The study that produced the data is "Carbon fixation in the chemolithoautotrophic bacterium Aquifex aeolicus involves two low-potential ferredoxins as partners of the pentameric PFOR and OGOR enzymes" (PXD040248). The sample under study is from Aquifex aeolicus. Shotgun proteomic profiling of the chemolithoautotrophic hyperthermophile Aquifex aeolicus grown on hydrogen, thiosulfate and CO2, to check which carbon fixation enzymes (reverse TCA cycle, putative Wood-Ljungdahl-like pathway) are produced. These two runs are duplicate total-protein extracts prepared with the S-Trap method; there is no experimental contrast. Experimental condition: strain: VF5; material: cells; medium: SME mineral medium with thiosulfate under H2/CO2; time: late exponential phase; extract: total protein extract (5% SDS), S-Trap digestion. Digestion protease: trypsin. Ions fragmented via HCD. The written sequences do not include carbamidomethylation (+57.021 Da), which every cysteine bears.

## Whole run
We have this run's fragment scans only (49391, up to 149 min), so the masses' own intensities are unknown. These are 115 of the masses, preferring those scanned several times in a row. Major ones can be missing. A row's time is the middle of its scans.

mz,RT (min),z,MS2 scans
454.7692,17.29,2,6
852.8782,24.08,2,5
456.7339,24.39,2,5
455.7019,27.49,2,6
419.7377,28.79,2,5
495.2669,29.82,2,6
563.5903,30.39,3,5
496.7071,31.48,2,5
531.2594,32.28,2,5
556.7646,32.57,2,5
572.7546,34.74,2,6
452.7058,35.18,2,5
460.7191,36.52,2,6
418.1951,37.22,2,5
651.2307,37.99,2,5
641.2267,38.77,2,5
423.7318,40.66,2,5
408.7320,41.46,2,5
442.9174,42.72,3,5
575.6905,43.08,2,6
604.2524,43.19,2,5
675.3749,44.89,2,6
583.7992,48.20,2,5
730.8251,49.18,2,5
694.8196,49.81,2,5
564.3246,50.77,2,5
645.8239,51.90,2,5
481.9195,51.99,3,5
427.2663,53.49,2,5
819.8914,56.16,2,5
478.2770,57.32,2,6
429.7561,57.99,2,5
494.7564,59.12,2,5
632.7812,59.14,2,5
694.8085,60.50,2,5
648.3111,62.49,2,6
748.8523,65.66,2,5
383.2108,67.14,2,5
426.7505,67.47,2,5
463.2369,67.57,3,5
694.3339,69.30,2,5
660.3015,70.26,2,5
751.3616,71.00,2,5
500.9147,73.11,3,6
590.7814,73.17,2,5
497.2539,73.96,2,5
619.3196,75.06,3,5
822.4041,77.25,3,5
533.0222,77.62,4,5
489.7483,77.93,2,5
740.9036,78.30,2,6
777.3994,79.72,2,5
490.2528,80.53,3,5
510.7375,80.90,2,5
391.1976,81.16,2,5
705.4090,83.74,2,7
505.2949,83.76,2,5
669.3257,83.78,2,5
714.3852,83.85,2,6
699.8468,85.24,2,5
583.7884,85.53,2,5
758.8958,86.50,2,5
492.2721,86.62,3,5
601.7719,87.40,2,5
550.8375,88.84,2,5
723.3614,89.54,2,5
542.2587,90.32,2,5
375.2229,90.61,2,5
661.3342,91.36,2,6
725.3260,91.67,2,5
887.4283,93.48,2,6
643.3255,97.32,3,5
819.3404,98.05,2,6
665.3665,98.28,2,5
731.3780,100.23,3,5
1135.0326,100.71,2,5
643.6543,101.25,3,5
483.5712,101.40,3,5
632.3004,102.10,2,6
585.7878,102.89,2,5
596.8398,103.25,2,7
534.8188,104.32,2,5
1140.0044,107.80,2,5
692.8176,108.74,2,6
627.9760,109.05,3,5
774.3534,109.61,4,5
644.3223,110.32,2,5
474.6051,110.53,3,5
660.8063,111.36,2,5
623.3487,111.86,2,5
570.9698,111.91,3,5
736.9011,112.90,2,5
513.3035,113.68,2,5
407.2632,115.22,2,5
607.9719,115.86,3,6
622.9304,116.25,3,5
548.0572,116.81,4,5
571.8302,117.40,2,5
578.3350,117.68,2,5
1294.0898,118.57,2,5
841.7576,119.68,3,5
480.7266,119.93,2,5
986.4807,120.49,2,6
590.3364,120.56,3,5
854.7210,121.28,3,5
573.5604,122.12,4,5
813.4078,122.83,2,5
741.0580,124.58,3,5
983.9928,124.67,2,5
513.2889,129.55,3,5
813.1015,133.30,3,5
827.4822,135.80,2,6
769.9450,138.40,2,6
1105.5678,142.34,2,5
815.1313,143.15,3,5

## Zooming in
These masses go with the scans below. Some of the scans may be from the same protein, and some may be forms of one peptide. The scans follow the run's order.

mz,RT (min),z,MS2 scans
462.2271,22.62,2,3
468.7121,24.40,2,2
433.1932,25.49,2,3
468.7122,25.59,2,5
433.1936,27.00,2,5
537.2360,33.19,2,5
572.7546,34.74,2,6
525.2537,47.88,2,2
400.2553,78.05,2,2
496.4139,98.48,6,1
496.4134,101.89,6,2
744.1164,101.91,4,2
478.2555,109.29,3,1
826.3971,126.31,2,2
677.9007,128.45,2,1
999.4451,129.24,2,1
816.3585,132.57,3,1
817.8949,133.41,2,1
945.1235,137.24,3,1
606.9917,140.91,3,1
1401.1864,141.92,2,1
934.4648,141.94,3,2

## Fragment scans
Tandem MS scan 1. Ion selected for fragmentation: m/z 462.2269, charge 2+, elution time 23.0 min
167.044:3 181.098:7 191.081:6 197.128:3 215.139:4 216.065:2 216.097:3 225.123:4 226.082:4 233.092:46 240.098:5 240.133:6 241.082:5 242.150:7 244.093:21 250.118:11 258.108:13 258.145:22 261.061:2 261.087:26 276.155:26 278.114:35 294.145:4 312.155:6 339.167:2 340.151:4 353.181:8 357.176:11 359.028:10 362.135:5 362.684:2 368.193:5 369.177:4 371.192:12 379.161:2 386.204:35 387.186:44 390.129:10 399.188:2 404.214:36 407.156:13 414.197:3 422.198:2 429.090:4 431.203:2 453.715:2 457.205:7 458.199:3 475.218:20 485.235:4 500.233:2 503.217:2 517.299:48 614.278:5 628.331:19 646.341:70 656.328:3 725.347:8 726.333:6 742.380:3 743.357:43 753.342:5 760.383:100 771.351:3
Peak identities: {"276.16": "y2", "404.21": "y3", "517.30": "y4", "646.34": "y5", "760.38": "y6", "278.11": "b2", "407.16": "b3", "258.15": "y2-H2O", "386.20": "y3-H2O", "387.19": "y3-NH3", "628.33": "y5-H2O", "742.38": "y6-H2O", "743.36": "y6-NH3", "261.09": "b2-NH3", "390.13": "b3-NH3", "503.22": "b4-NH3", "250.12": "a2", "379.16": "a3", "453.72": "precursor-NH3++", "216.10": "internal NE-CO", "226.08": "internal NE-H2O", "240.10": "internal QE-H2O", "242.15": "internal IQ", "244.09": "internal NE", "258.11": "internal QE", "339.17": "internal NEI-H2O", "353.18": "internal EIQ-H2O", "357.18": "internal NEI", "371.19": "internal EIQ", "485.24": "internal NEIQ", "500.23": "internal EIQE"}
Best hit: YNEIQEK
Reliability: 99%
Protein: Superoxide dismutase [Fe] (sodB, O67470)

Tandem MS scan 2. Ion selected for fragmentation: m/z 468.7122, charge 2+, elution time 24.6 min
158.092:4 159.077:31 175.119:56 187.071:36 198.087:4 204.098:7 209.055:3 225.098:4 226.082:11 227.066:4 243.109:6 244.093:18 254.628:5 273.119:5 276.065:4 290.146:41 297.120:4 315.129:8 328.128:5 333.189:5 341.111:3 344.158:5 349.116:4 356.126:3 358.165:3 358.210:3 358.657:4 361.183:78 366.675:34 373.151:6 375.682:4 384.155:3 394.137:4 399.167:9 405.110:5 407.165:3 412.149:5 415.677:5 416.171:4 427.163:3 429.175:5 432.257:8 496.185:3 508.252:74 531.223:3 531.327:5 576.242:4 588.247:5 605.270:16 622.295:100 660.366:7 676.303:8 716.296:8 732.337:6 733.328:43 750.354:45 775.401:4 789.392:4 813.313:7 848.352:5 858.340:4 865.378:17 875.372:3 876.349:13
Peak identities: {"175.12": "y1", "290.15": "y2", "361.18": "y3", "508.25": "y4", "254.63": "y4++", "622.30": "y5", "750.35": "y6", "375.68": "y6++", "865.38": "y7", "187.07": "b2", "315.13": "b3", "429.18": "b4", "576.24": "b5", "158.09": "y1-NH3", "273.12": "y2-NH3", "344.16": "y3-NH3", "605.27": "y5-NH3", "732.34": "y6-H2O", "733.33": "y6-NH3", "366.68": "y6-H2O++", "848.35": "y7-NH3", "297.12": "b3-H2O", "412.15": "b4-NH3", "159.08": "a2", "243.11": "internal QN", "244.09": "internal DQ"}
Best hit: ADQNFADR
Reliability: 99%
Protein: Superoxide dismutase [Fe] (sodB, O67470)

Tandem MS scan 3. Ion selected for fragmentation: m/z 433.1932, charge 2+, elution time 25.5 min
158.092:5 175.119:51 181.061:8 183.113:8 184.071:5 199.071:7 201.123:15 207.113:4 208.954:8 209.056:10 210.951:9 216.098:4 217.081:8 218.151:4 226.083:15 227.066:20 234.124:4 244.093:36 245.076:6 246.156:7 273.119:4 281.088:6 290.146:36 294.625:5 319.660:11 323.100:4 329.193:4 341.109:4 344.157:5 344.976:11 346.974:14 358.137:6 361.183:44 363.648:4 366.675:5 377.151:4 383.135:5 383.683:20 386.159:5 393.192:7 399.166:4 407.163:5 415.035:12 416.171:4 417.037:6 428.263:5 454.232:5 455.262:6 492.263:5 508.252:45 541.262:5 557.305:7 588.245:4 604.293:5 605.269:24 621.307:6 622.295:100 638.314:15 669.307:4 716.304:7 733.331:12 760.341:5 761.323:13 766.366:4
Compared with scan 2, the neutral mass is about 71.04 Da lighter. Shared peaks include scan 2's y1, y2, y3, y4 and y5. Moved by the same mass: that scan's b3 to 244.09 (b2 here), b4 to 358.14 (b3 here).
Peak identities: {"175.12": "y1", "290.15": "y2", "361.18": "y3", "508.25": "y4", "622.30": "y5", "244.09": "b2", "358.14": "b3", "158.09": "y1-NH3", "273.12": "y2-NH3", "344.16": "y3-NH3", "605.27": "y5-NH3", "733.33": "y6-NH3", "366.68": "y6-H2O++", "226.08": "b2-H2O", "227.07": "b2-NH3", "341.11": "b3-NH3", "216.10": "a2"}
Best hit: DQNFADR
Reliability: 99%
Protein: Superoxide dismutase [Fe] (sodB, O67470)

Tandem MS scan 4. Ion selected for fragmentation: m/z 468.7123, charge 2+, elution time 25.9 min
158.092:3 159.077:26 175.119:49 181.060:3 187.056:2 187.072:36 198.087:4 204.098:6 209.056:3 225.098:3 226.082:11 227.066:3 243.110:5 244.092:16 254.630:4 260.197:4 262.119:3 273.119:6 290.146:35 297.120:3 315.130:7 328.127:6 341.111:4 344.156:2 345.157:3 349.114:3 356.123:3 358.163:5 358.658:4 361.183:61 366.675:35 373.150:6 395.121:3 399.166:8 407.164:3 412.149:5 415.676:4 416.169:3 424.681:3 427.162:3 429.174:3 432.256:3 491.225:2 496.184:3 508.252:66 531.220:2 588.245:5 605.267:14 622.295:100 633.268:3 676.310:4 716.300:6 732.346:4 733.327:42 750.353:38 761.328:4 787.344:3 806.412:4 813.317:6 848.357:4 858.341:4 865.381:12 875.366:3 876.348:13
The same precursor as scan 2. The peaks in common include scan 2's y1, y2, y3, y4, y4++, y5, y6 and y7.
Peak identities: {"175.12": "y1", "290.15": "y2", "361.18": "y3", "508.25": "y4", "254.63": "y4++", "622.30": "y5", "750.35": "y6", "865.38": "y7", "187.07": "b2", "315.13": "b3", "429.17": "b4", "158.09": "y1-NH3", "273.12": "y2-NH3", "344.16": "y3-NH3", "491.23": "y4-NH3", "605.27": "y5-NH3", "732.35": "y6-H2O", "733.33": "y6-NH3", "366.68": "y6-H2O++", "848.36": "y7-NH3", "424.68": "y7-NH3++", "297.12": "b3-H2O", "412.15": "b4-NH3", "159.08": "a2", "243.11": "internal QN", "244.09": "internal DQ", "262.12": "internal NF"}
Best hit: ADQNFADR
Reliability: 99%
Protein: Superoxide dismutase [Fe] (sodB, O67470)

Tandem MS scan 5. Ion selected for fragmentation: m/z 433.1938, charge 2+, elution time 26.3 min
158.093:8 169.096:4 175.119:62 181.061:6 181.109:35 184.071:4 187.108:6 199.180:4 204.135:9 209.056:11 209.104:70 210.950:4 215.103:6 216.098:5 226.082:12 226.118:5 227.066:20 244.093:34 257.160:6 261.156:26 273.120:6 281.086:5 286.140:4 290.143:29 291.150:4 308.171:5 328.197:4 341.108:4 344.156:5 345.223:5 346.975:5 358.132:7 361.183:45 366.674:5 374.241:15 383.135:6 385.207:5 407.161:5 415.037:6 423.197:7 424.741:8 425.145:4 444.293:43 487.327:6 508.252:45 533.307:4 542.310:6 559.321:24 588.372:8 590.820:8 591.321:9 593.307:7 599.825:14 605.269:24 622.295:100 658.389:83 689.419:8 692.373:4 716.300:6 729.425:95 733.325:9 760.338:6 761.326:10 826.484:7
The same precursor as scan 3. Recurring here: that scan's b2, b3, y1, y2, y3, y4 and y5.
Peak identities: {"175.12": "y1", "290.14": "y2", "361.18": "y3", "508.25": "y4", "622.30": "y5", "244.09": "b2", "358.13": "b3", "158.09": "y1-NH3", "273.12": "y2-NH3", "344.16": "y3-NH3", "605.27": "y5-NH3", "733.33": "y6-NH3", "366.67": "y6-H2O++", "226.08": "b2-H2O", "227.07": "b2-NH3", "341.11": "b3-NH3", "216.10": "a2"}
Best hit: DQNFADR
Reliability: 99%
Protein: Superoxide dismutase [Fe] (sodB, O67470)

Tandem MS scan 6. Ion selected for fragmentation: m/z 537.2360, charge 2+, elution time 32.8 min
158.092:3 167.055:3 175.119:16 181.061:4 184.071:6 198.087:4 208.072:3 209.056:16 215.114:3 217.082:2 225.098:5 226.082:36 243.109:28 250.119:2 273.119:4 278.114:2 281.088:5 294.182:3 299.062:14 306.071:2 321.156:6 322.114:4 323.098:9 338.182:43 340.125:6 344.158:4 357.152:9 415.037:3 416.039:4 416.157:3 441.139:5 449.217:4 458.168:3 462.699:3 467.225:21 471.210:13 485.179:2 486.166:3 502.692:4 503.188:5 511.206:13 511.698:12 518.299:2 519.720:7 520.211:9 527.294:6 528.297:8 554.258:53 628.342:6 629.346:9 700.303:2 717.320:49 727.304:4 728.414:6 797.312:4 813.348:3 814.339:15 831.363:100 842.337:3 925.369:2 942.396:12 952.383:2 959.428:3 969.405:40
Peak identities: {"175.12": "y1", "338.18": "y2", "467.23": "y3", "554.26": "y4", "717.32": "y5", "831.36": "y6", "959.43": "y7", "243.11": "b2", "357.15": "b3", "520.21": "b4", "158.09": "y1-NH3", "321.16": "y2-NH3", "449.22": "y3-H2O", "813.35": "y6-H2O", "814.34": "y6-NH3", "942.40": "y7-NH3", "471.21": "y7-H2O++", "225.10": "b2-H2O", "226.08": "b2-NH3", "340.13": "b3-NH3", "503.19": "b4-NH3", "215.11": "a2", "217.08": "internal SE", "250.12": "internal NY-CO", "278.11": "internal NY"}
Best hit: NQNYSEYR
Reliability: 99%
Protein: Superoxide dismutase [Fe] (sodB, O67470)

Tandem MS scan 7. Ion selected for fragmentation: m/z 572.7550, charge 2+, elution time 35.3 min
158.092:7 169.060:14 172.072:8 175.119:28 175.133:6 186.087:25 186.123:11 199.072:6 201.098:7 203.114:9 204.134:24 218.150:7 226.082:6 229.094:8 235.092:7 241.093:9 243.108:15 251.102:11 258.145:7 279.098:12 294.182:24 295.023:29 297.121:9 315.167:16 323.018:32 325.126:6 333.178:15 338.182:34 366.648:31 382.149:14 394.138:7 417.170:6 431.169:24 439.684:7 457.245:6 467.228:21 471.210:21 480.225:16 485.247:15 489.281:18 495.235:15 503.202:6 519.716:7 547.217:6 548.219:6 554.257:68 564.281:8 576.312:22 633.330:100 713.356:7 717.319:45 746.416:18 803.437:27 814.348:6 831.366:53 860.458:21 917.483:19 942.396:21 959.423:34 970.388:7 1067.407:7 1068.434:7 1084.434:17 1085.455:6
Against scan 6, the neutral mass is about 71.04 Da heavier. Shared peaks include scan 6's y1, y2, y3, y4, y5, y6 and y7.
Peak identities: {"175.12": "y1", "338.18": "y2", "467.23": "y3", "554.26": "y4", "717.32": "y5", "831.37": "y6", "959.42": "y7", "186.09": "b2", "970.39": "b8", "814.35": "y6-NH3", "942.40": "y7-NH3", "471.21": "y7-H2O++", "169.06": "b2-NH3", "297.12": "b3-NH3", "158.09": "a2"}
Best hit: ANQNYSEYR
Reliability: 99%
Protein: Superoxide dismutase [Fe] (sodB, O67470)

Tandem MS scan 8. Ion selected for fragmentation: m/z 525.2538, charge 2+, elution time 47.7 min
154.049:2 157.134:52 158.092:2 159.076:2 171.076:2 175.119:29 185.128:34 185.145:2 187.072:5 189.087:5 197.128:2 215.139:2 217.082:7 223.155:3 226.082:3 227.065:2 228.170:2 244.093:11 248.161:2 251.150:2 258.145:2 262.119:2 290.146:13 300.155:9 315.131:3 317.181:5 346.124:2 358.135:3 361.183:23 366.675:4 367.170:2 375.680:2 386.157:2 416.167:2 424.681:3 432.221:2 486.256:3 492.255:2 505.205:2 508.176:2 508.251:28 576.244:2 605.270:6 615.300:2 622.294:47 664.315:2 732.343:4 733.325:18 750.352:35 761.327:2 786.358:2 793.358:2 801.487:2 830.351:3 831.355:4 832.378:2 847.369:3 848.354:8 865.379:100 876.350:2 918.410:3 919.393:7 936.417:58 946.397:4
Against scan 4, this peptide measures about 113.08 Da heavier. Recurring here: scan 4's y1, y2, y3, y4, y5, y6 and y7. Shifted by that mass: that scan's b2 to 300.16 (b3 here).
Peak identities: {"175.12": "y1", "290.15": "y2", "361.18": "y3", "508.25": "y4", "622.29": "y5", "750.35": "y6", "375.68": "y6++", "865.38": "y7", "936.42": "y8", "185.13": "b2", "300.16": "b3", "158.09": "y1-NH3", "605.27": "y5-NH3", "732.34": "y6-H2O", "733.33": "y6-NH3", "366.68": "y6-H2O++", "367.17": "y6-NH3++", "847.37": "y7-H2O", "848.35": "y7-NH3", "424.68": "y7-NH3++", "918.41": "y8-H2O", "919.39": "y8-NH3", "157.13": "a2", "159.08": "internal AD-CO", "187.07": "internal AD", "244.09": "internal DQ", "262.12": "internal NF", "315.13": "internal ADQ", "358.14": "internal DQN", "505.21": "internal DQNF"}
Best hit: LADQNFADR
Reliability: 99%
Protein: Superoxide dismutase [Fe] (sodB, O67470)

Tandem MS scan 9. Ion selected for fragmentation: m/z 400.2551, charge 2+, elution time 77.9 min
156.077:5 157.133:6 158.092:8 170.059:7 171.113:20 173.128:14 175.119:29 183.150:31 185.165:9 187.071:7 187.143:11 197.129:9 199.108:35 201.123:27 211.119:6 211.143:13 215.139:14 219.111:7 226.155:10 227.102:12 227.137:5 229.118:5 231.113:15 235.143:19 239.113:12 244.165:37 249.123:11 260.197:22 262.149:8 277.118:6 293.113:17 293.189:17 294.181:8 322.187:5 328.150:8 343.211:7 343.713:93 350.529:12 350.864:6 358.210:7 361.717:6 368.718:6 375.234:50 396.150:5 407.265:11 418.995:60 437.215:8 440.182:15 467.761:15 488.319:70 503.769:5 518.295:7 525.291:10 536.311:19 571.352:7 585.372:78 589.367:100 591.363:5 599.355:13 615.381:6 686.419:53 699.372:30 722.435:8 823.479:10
Peak identities: {"175.12": "y1", "262.15": "y2", "375.23": "y3", "488.32": "y4", "589.37": "y5", "686.42": "y6", "343.71": "y6++", "211.14": "b2", "158.09": "y1-NH3", "358.21": "y3-NH3", "571.35": "y5-H2O", "294.18": "b3-H2O", "407.27": "b4-H2O", "183.15": "a2", "171.11": "internal PT-CO", "173.13": "internal LS-CO", "187.14": "internal TI-CO", "197.13": "internal TI-H2O", "199.11": "internal PT", "201.12": "internal LS", "215.14": "internal TI"}
Best hit: LPTILSR
Reliability: 98%
Protein: DNA polymerase III subunit gamma/tau (dnaX, O67707)

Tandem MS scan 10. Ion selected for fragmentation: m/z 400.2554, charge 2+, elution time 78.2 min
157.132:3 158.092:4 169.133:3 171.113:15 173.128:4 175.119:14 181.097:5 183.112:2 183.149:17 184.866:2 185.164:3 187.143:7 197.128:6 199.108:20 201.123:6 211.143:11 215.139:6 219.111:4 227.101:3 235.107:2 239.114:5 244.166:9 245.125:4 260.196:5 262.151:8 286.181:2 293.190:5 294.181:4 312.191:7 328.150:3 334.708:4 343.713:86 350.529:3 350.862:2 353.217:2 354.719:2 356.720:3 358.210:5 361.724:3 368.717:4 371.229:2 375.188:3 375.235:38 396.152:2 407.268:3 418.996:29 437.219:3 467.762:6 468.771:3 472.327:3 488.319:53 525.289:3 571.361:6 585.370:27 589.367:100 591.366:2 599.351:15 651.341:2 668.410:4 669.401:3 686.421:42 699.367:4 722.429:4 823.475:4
The same precursor as scan 9 and at about the same time. Recurring here: that scan's b2, y1, y2, y3, y4, y5, y6 and y6++.
Peak identities: {"175.12": "y1", "262.15": "y2", "375.24": "y3", "488.32": "y4", "589.37": "y5", "686.42": "y6", "343.71": "y6++", "211.14": "b2", "312.19": "b3", "158.09": "y1-NH3", "245.13": "y2-NH3", "358.21": "y3-NH3", "571.36": "y5-H2O", "286.18": "y5-H2O++", "668.41": "y6-H2O", "334.71": "y6-H2O++", "294.18": "b3-H2O", "407.27": "b4-H2O", "183.15": "a2", "171.11": "internal PT-CO", "173.13": "internal LS-CO", "181.10": "internal PT-H2O", "183.11": "internal LS-H2O", "187.14": "internal TI-CO", "197.13": "internal TI-H2O", "199.11": "internal PT", "201.12": "internal LS", "215.14": "internal TI"}
Best hit: LPTILSR
Reliability: 99%
Protein: DNA polymerase III subunit gamma/tau (dnaX, O67707)

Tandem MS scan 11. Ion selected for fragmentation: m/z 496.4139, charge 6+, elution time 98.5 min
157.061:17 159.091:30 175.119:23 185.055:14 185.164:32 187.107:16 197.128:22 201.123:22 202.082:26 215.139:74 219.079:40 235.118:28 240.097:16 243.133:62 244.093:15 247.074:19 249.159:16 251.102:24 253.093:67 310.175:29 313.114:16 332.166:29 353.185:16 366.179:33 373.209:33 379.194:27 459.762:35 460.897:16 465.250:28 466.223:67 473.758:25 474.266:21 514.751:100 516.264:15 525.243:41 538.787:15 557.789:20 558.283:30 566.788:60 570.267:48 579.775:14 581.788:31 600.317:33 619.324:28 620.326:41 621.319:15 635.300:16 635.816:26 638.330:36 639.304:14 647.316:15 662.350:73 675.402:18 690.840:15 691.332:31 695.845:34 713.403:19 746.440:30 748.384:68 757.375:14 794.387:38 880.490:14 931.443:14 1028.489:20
Peak identities: {"310.18": "y2", "647.32": "y5", "794.39": "y6", "931.44": "y7", "466.22": "y7++", "1028.49": "y8", "514.75": "y8++", "635.82": "y10++", "253.09": "b2", "366.18": "b3", "473.76": "b8++", "566.79": "b10++", "570.27": "y9-H2O++", "690.84": "y11-H2O++", "691.33": "y11-NH3++", "465.25": "b8-NH3++", "557.79": "b10-H2O++", "558.28": "b10-NH3++"}
Best hit: DHLKPQNLEGISNEQIEPHFEAHYK
Reliability: 90%
Protein: Superoxide dismutase [Fe] (sodB, O67470)

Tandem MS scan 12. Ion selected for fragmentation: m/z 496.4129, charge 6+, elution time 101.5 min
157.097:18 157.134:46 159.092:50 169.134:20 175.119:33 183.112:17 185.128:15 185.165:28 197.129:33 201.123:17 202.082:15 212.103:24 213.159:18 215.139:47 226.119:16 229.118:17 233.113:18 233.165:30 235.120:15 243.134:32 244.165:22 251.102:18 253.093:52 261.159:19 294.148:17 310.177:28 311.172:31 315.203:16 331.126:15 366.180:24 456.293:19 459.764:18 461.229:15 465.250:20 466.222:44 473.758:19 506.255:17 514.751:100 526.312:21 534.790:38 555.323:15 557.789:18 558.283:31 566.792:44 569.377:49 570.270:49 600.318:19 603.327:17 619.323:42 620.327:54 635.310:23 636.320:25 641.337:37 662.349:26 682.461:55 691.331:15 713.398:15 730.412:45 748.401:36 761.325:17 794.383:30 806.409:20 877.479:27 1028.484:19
Same precursor as scan 11, but 3 min later. Shared peaks include that scan's b3, b8++, b10++, y2, y6, y7++, y8 and y8++.
Peak identities: {"310.18": "y2", "794.38": "y6", "466.22": "y7++", "1028.48": "y8", "514.75": "y8++", "253.09": "b2", "366.18": "b3", "473.76": "b8++", "566.79": "b10++", "570.27": "y9-H2O++", "691.33": "y11-NH3++", "465.25": "b8-NH3++", "557.79": "b10-H2O++", "558.28": "b10-NH3++", "331.13": "internal SNE"}
Best hit: DHLKPQNLEGISNEQIEPHFEAHYK
Reliability: 90%
Protein: Superoxide dismutase [Fe] (sodB, O67470)

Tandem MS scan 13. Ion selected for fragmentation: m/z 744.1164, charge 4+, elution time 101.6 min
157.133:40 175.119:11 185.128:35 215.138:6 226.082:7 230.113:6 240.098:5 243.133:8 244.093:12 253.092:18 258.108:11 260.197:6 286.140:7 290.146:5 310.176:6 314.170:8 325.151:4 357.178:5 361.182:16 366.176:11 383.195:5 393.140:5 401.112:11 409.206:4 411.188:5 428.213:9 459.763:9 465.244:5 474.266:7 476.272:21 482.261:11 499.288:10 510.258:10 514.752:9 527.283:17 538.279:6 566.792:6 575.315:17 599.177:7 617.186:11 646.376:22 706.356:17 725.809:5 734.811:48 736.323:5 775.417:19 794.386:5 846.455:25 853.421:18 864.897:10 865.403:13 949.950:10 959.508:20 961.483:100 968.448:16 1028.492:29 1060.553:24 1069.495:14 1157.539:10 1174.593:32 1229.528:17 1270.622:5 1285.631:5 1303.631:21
Same neutral mass as scan 12, in a different charge state and at about the same time. Shared peaks include scan 12's b2, b3, b10++, y2, y6, y8 and y8++.
Peak identities: {"310.18": "y2", "794.39": "y6", "1028.49": "y8", "514.75": "y8++", "1157.54": "y9", "1270.62": "y10", "864.90": "y14++", "949.95": "y16++", "253.09": "b2", "366.18": "b3", "538.28": "b9++", "566.79": "b10++", "465.24": "b8-NH3++", "865.40": "y14++ isotope"}
Best hit: DHLKPQNLEGISNEQIEPHFEAHYK
Reliability: 90%
Protein: Superoxide dismutase [Fe] (sodB, O67470)
Looks chimeric with: QECTDFMTIADR, charge 2, m/z 743.82; its peaks: y1 175.12, b2 258.11, y2 290.15, y3 361.18, y4 474.27, y5 575.32, y6 706.36, y7 853.42, y8 968.45, y9 1069.50, y10 1229.53

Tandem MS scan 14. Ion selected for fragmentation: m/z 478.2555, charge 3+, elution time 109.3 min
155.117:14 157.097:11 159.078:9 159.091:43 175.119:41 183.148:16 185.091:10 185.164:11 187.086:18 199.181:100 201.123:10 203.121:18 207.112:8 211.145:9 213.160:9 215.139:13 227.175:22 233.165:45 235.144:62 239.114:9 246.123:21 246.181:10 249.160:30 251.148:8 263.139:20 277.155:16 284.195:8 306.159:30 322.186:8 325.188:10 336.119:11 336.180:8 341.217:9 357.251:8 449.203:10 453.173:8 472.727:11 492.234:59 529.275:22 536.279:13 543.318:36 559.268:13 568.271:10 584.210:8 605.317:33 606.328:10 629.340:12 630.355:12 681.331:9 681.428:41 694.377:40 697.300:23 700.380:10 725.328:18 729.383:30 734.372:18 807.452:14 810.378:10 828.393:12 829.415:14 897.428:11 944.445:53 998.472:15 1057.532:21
Peak identities: {"629.34": "y5", "700.38": "y6", "829.42": "y7", "944.45": "y8", "472.73": "y8++", "1057.53": "y9", "529.28": "y9++", "263.14": "b2", "235.14": "a2"}
Best hit: VYIIDEAHMLTK
Reliability: 99%
Protein: DNA polymerase III subunit gamma/tau (dnaX, O67707)
Looks chimeric with: SPIHTYELWMR, charge 3, m/z 478.24; its peaks: y1 175.12, b2 185.09, y2 306.16, y3 492.23, b5 536.28, y4 605.32, y6 897.43, y7 998.47

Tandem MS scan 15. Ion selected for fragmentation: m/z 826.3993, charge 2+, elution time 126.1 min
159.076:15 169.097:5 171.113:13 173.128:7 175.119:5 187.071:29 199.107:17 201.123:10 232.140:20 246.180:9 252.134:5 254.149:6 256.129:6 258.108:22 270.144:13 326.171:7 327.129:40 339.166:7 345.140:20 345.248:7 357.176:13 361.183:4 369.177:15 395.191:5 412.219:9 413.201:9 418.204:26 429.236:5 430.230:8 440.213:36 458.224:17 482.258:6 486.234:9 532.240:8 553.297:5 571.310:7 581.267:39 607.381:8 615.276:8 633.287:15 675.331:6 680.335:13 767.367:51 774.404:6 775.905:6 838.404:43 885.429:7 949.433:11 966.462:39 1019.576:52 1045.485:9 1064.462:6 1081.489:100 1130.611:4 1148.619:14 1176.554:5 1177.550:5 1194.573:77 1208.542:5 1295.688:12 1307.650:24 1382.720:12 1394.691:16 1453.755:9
Peak identities: {"175.12": "y1", "232.14": "y2", "361.18": "y3", "418.20": "y4", "581.27": "y5", "680.34": "y6", "767.37": "y7", "838.40": "y8", "966.46": "y9", "1081.49": "y10", "1194.57": "y11", "1307.65": "y12", "1394.69": "y13", "187.07": "b2", "258.11": "b3", "345.14": "b4", "458.22": "b5", "571.31": "b6", "885.43": "b9", "949.43": "y9-NH3", "1064.46": "y10-NH3", "532.24": "y10-H2O++", "1176.55": "y11-H2O", "1177.55": "y11-NH3", "327.13": "b4-H2O", "440.21": "b5-H2O", "553.30": "b6-H2O", "159.08": "a2", "430.23": "a5", "173.13": "internal SL-CO", "201.12": "internal SL", "357.18": "internal LDQ", "429.24": "internal SLLD"}
Best hit: DAASLLDQASVYGEGR
Reliability: 99%
Protein: DNA polymerase III subunit gamma/tau (dnaX, O67707)

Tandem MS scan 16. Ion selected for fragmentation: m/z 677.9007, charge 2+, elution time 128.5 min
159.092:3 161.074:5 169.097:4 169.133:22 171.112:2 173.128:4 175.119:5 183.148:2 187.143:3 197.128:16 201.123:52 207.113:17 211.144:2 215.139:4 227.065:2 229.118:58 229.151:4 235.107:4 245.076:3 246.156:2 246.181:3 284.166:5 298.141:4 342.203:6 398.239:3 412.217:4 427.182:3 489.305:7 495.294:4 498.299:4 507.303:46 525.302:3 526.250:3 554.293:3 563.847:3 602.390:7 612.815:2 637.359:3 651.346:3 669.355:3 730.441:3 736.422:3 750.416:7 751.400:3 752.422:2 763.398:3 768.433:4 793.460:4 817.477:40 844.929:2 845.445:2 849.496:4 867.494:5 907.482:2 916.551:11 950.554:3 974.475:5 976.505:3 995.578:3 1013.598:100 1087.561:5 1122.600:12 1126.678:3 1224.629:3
Peak identities: {"246.18": "y2", "489.31": "y5", "602.39": "y6", "730.44": "y7", "817.48": "y8", "916.55": "y9", "1013.60": "y10", "507.30": "y10++", "1126.68": "y11", "563.85": "y11++", "229.12": "b2", "342.20": "b3", "229.15": "y2-NH3", "995.58": "y10-H2O", "498.30": "y10-H2O++", "201.12": "a2", "169.13": "internal PV-CO", "171.11": "internal LG", "183.15": "internal IP-CO", "197.13": "internal PV", "211.14": "internal IP", "412.22": "internal PVSQ", "525.30": "internal PVSQL"}
Best hit: DIIPVSQLGSVVK
Reliability: 99%
Protein: DNA polymerase III subunit gamma/tau (dnaX, O67707)

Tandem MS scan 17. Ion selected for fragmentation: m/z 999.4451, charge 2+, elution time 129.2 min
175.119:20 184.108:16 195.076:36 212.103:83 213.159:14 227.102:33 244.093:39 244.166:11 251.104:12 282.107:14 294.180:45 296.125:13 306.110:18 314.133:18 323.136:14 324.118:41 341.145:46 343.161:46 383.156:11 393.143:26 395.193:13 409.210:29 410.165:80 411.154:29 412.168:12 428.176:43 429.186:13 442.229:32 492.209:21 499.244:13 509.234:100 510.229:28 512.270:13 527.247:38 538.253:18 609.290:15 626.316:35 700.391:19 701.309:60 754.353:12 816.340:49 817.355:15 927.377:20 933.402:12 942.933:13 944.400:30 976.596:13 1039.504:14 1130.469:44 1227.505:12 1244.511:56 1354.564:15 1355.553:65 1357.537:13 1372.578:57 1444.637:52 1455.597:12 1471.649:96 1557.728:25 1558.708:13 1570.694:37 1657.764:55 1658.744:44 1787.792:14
Peak identities: {"294.18": "y2", "409.21": "y3", "538.25": "y4", "701.31": "y5", "816.34": "y6", "944.40": "y7", "1130.47": "y8", "1244.51": "y9", "1372.58": "y10", "1471.65": "y11", "1570.69": "y12", "1657.76": "y13", "212.10": "b2", "341.15": "b3", "428.18": "b4", "527.25": "b5", "626.32": "b6", "927.38": "y7-NH3", "1227.51": "y9-NH3", "1354.56": "y10-H2O", "1355.55": "y10-NH3", "195.08": "b2-NH3", "323.14": "b3-H2O", "324.12": "b3-NH3", "410.17": "b4-H2O", "411.15": "b4-NH3", "509.23": "b5-H2O", "510.23": "b5-NH3", "609.29": "b6-NH3", "184.11": "a2", "227.10": "internal PE", "244.09": "internal QD", "296.13": "internal PES-H2O", "314.13": "internal PES", "429.19": "internal QNW", "512.27": "internal PESVV"}
Best hit: NPESVVQNWQDYEDFK
Reliability: 99%
Protein: DNA polymerase III subunit gamma/tau (dnaX, O67707)

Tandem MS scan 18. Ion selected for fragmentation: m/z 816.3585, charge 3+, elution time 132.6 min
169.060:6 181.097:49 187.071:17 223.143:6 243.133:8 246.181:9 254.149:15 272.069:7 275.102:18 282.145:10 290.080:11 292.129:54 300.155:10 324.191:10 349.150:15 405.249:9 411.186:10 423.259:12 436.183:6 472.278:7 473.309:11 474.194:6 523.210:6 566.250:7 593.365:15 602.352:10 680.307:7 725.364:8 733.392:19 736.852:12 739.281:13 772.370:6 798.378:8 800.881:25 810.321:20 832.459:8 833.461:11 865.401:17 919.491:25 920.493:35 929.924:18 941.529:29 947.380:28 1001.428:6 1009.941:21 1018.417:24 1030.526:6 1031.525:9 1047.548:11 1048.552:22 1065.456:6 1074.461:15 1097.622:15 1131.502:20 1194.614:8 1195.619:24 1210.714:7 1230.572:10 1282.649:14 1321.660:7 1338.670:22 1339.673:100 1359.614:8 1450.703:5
Peak identities: {"523.21": "y4", "739.28": "y6", "810.32": "y7", "947.38": "y8", "474.19": "y8++", "1018.42": "y9", "1131.50": "y10", "566.25": "y10++", "1230.57": "y11", "1359.61": "y12", "680.31": "y12++", "736.85": "y13++", "772.37": "y14++", "800.88": "y15++", "865.40": "y16++", "929.92": "y17++", "1009.94": "y18++", "1074.46": "y19++", "187.07": "b2", "300.16": "b3", "1001.43": "y18-NH3++", "1065.46": "y19-H2O++", "169.06": "b2-H2O", "282.15": "b3-H2O", "411.19": "b4-H2O"}
Best hit: EGIECEEGALEVLAHASEGCMR
Reliability: 99%
Protein: DNA polymerase III subunit gamma/tau (dnaX, O67707)
Looks chimeric with: YQGSFQSVMENLVK, charge 2, m/z 815.40; its peaks: y2 246.18, b2 292.13, b3 349.15, b4 436.18, y4 473.31, y5 602.35, y6 733.39, y7 832.46, y8 919.49, y9 1047.55, y10 1194.61, y12 1338.67

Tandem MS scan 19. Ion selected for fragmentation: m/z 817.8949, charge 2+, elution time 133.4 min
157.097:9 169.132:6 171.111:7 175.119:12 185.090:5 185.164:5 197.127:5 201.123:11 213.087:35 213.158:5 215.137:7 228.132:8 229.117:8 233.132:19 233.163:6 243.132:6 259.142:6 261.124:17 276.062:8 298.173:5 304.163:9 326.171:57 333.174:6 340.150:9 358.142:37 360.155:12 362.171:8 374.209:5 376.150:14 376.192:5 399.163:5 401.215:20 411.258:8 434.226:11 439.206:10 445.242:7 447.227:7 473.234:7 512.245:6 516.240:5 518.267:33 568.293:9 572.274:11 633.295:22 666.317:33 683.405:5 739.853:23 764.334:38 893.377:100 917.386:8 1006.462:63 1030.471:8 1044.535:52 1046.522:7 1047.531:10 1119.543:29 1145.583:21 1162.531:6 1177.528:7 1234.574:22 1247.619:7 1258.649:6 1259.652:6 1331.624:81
Peak identities: {"175.12": "y1", "376.19": "y3", "447.23": "y4", "518.27": "y5", "633.30": "y6", "764.33": "y7", "893.38": "y8", "1006.46": "y9", "1119.54": "y10", "1234.57": "y11", "1331.62": "y12", "666.32": "y12++", "739.85": "y13++", "157.10": "b2", "304.16": "b3", "401.22": "b4", "516.24": "b5", "185.09": "internal PD-CO", "201.12": "internal DL-CO", "213.09": "internal PD", "215.14": "internal IE-CO", "229.12": "internal DL", "243.13": "internal IE", "326.17": "internal PDL", "360.16": "internal FPD", "568.29": "internal PDLIE"}
Best hit: GVFPDLIEMDAASNR
Reliability: 99%
Protein: DNA polymerase III subunit gamma/tau (dnaX, O67707)

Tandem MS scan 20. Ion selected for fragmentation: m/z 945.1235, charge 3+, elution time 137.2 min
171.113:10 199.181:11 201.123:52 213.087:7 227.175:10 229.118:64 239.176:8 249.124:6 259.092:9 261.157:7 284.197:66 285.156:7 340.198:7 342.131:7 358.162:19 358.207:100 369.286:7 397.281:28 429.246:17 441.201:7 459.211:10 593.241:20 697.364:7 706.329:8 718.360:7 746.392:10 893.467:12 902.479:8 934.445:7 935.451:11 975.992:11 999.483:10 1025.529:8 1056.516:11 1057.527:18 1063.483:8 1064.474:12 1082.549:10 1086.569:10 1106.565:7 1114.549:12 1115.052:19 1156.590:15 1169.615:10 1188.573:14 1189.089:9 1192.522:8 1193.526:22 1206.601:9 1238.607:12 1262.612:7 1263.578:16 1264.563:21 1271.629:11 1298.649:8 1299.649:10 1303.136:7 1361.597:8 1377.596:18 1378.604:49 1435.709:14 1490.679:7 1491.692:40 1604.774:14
Peak identities: {"261.16": "y3", "358.21": "y4", "429.25": "y5", "746.39": "y8", "893.47": "y9", "1056.52": "y10", "1169.62": "y11", "1298.65": "y12", "1435.71": "y13", "718.36": "y13++", "902.48": "y17++", "975.99": "y18++", "1057.53": "y19++", "1114.55": "y20++", "1238.61": "y22++", "1303.14": "y23++", "229.12": "b2", "358.16": "b3", "459.21": "b4", "340.20": "y4-H2O", "1025.53": "y19-CH4SO++", "1082.55": "y20-CH4SO++", "441.20": "b4-H2O", "1064.47": "b18-NH3++", "201.12": "a2", "249.12": "internal TF", "259.09": "internal EE", "1115.05": "y20++ isotope", "1299.65": "y12 isotope"}
Best hit: VEETFNYM(ox)GVVLHELYFGM(ox)LAPGGK
Reliability: 99%
Protein: Superoxide dismutase [Fe] (sodB, O67470)

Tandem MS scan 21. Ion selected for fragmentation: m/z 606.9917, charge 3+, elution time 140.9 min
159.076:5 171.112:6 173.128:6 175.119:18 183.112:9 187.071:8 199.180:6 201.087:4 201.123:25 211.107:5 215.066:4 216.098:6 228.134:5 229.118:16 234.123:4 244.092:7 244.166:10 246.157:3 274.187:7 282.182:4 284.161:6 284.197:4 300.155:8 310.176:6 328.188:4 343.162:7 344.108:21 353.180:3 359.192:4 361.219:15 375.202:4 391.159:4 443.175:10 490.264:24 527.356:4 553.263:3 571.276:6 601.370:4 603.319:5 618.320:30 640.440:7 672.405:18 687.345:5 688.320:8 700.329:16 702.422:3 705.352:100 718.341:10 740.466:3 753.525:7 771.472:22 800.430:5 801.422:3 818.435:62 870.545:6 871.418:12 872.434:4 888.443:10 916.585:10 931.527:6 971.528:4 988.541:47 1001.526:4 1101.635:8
Peak identities: {"175.12": "y1", "274.19": "y2", "361.22": "y3", "490.26": "y4", "618.32": "y5", "705.35": "y6", "353.18": "y6++", "818.44": "y7", "931.53": "y8", "988.54": "y9", "1101.64": "y10", "229.12": "b2", "328.19": "b3", "571.28": "b5", "718.34": "b6", "888.44": "b8", "1001.53": "b9", "687.35": "y6-H2O", "688.32": "y6-NH3", "800.43": "y7-H2O", "211.11": "b2-H2O", "310.18": "b3-H2O", "553.26": "b5-H2O", "700.33": "b6-H2O", "871.42": "b8-NH3", "201.12": "a2", "171.11": "internal LG", "216.10": "internal SQ", "244.09": "internal EN", "284.20": "internal LGI", "343.16": "internal VEN", "375.20": "internal NFL", "391.16": "internal ENF"}
Best hit: EVVENFLGILSQESVR
Reliability: 99%
Protein: DNA polymerase III subunit gamma/tau (dnaX, O67707)

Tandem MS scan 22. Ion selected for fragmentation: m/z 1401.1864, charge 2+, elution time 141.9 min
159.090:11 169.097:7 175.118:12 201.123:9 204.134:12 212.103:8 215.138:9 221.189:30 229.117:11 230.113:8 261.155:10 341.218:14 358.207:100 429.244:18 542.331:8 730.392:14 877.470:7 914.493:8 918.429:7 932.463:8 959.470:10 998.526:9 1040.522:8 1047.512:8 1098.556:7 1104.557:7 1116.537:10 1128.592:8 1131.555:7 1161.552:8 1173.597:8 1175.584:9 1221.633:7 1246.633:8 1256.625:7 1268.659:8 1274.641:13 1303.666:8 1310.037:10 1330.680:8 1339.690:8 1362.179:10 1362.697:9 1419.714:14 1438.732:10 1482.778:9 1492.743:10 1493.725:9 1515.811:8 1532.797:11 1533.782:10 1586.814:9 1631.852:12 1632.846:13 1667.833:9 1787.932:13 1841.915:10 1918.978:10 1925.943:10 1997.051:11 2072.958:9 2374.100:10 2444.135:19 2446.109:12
Compared with scan 20, this peptide measures about 31.99 Da lighter. The peaks in common include scan 20's b2, y3, y4 and y5. Moved by the same mass, divided by the ion's charge: scan 20's y20++ to 1098.56.
Peak identities: {"204.13": "y2", "261.16": "y3", "358.21": "y4", "429.24": "y5", "542.33": "y6", "730.39": "y8", "877.47": "y9", "1040.52": "y10", "1419.71": "y13", "1532.80": "y14", "1631.85": "y15", "1787.93": "y17", "1918.98": "y18", "1098.56": "y20++", "229.12": "b2", "2444.14": "b21", "201.12": "a2", "212.10": "internal PGG", "1632.85": "y15 isotope"}
Best hit: VEETFNYMGVVLHELYFGMLAPGGK
Reliability: 99%
Protein: Superoxide dismutase [Fe] (sodB, O67470)

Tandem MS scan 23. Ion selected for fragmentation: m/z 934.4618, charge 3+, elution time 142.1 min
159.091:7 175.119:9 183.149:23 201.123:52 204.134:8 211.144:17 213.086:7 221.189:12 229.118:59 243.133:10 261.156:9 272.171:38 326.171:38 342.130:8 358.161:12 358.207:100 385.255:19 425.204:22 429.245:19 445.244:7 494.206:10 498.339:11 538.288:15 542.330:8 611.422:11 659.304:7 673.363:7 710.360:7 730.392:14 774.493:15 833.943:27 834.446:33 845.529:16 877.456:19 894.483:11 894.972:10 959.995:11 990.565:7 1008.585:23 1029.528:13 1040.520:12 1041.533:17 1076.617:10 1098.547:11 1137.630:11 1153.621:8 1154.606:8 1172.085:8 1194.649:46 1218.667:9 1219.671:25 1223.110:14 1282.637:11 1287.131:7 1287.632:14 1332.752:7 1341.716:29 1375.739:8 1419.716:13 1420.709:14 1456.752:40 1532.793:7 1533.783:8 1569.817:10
The same neutral mass as scan 22, in a different charge state and at about the same time. Shared peaks include that scan's y5, y6, y8, y9, y10, y13, y14 and y20++.
Peak identities: {"204.13": "y2", "261.16": "y3", "358.21": "y4", "429.25": "y5", "542.33": "y6", "673.36": "y7", "730.39": "y8", "877.46": "y9", "1040.52": "y10", "1153.62": "y11", "1282.64": "y12", "1419.72": "y13", "710.36": "y13++", "1532.79": "y14", "894.48": "y17++", "960.00": "y18++", "1041.53": "y19++", "1098.55": "y20++", "1172.09": "y21++", "1287.13": "y23++", "229.12": "b2", "358.16": "b3", "201.12": "a2", "1287.63": "y23++ isotope", "1420.71": "y13 isotope"}
Best hit: VEETFNYMGVVLHELYFGMLAPGGK
Reliability: 99%
Protein: Superoxide dismutase [Fe] (sodB, O67470)

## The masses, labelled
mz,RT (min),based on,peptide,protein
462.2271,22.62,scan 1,YNEIQEK,sodB
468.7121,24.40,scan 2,ADQNFADR,sodB
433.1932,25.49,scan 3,DQNFADR,sodB
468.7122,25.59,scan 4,ADQNFADR,sodB
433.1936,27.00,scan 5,DQNFADR,sodB
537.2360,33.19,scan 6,NQNYSEYR,sodB
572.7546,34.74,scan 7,ANQNYSEYR,sodB
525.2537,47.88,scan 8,LADQNFADR,sodB
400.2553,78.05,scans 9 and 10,LPTILSR,dnaX
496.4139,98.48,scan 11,DHLKPQNLEGISNEQIEPHFEAHYK,sodB
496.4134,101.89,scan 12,DHLKPQNLEGISNEQIEPHFEAHYK,sodB
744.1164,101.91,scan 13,DHLKPQNLEGISNEQIEPHFEAHYK,sodB
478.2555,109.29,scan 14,VYIIDEAHMLTK,dnaX
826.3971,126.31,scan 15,DAASLLDQASVYGEGR,dnaX
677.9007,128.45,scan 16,DIIPVSQLGSVVK,dnaX
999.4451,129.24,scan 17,NPESVVQNWQDYEDFK,dnaX
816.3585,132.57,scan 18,EGIECEEGALEVLAHASEGCMR,dnaX
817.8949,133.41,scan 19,GVFPDLIEMDAASNR,dnaX
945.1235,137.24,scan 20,VEETFNYM(ox)GVVLHELYFGM(ox)LAPGGK,sodB
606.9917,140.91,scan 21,EVVENFLGILSQESVR,dnaX
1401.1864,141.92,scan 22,VEETFNYMGVVLHELYFGMLAPGGK,sodB
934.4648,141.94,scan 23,VEETFNYMGVVLHELYFGMLAPGGK,sodB

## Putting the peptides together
- Scans 1, 2, 3, 4, 5, 6, 7, 8, 11, 12, 13, 20, 22 and 23: 8 peptides of Superoxide dismutase [Fe] (sodB, O67470). These scans cover residues 10-34, 40-55, 58-66 and 70-94 of its 213 residues.
- Scans 9, 10, 14, 15, 16, 17, 18, 19 and 21: 8 peptides of DNA polymerase III subunit gamma/tau (dnaX, O67707). These scans cover residues 85-99, 122-133, 163-169, 194-231, 235-250, 300-315 and 357-369 of its 473 residues.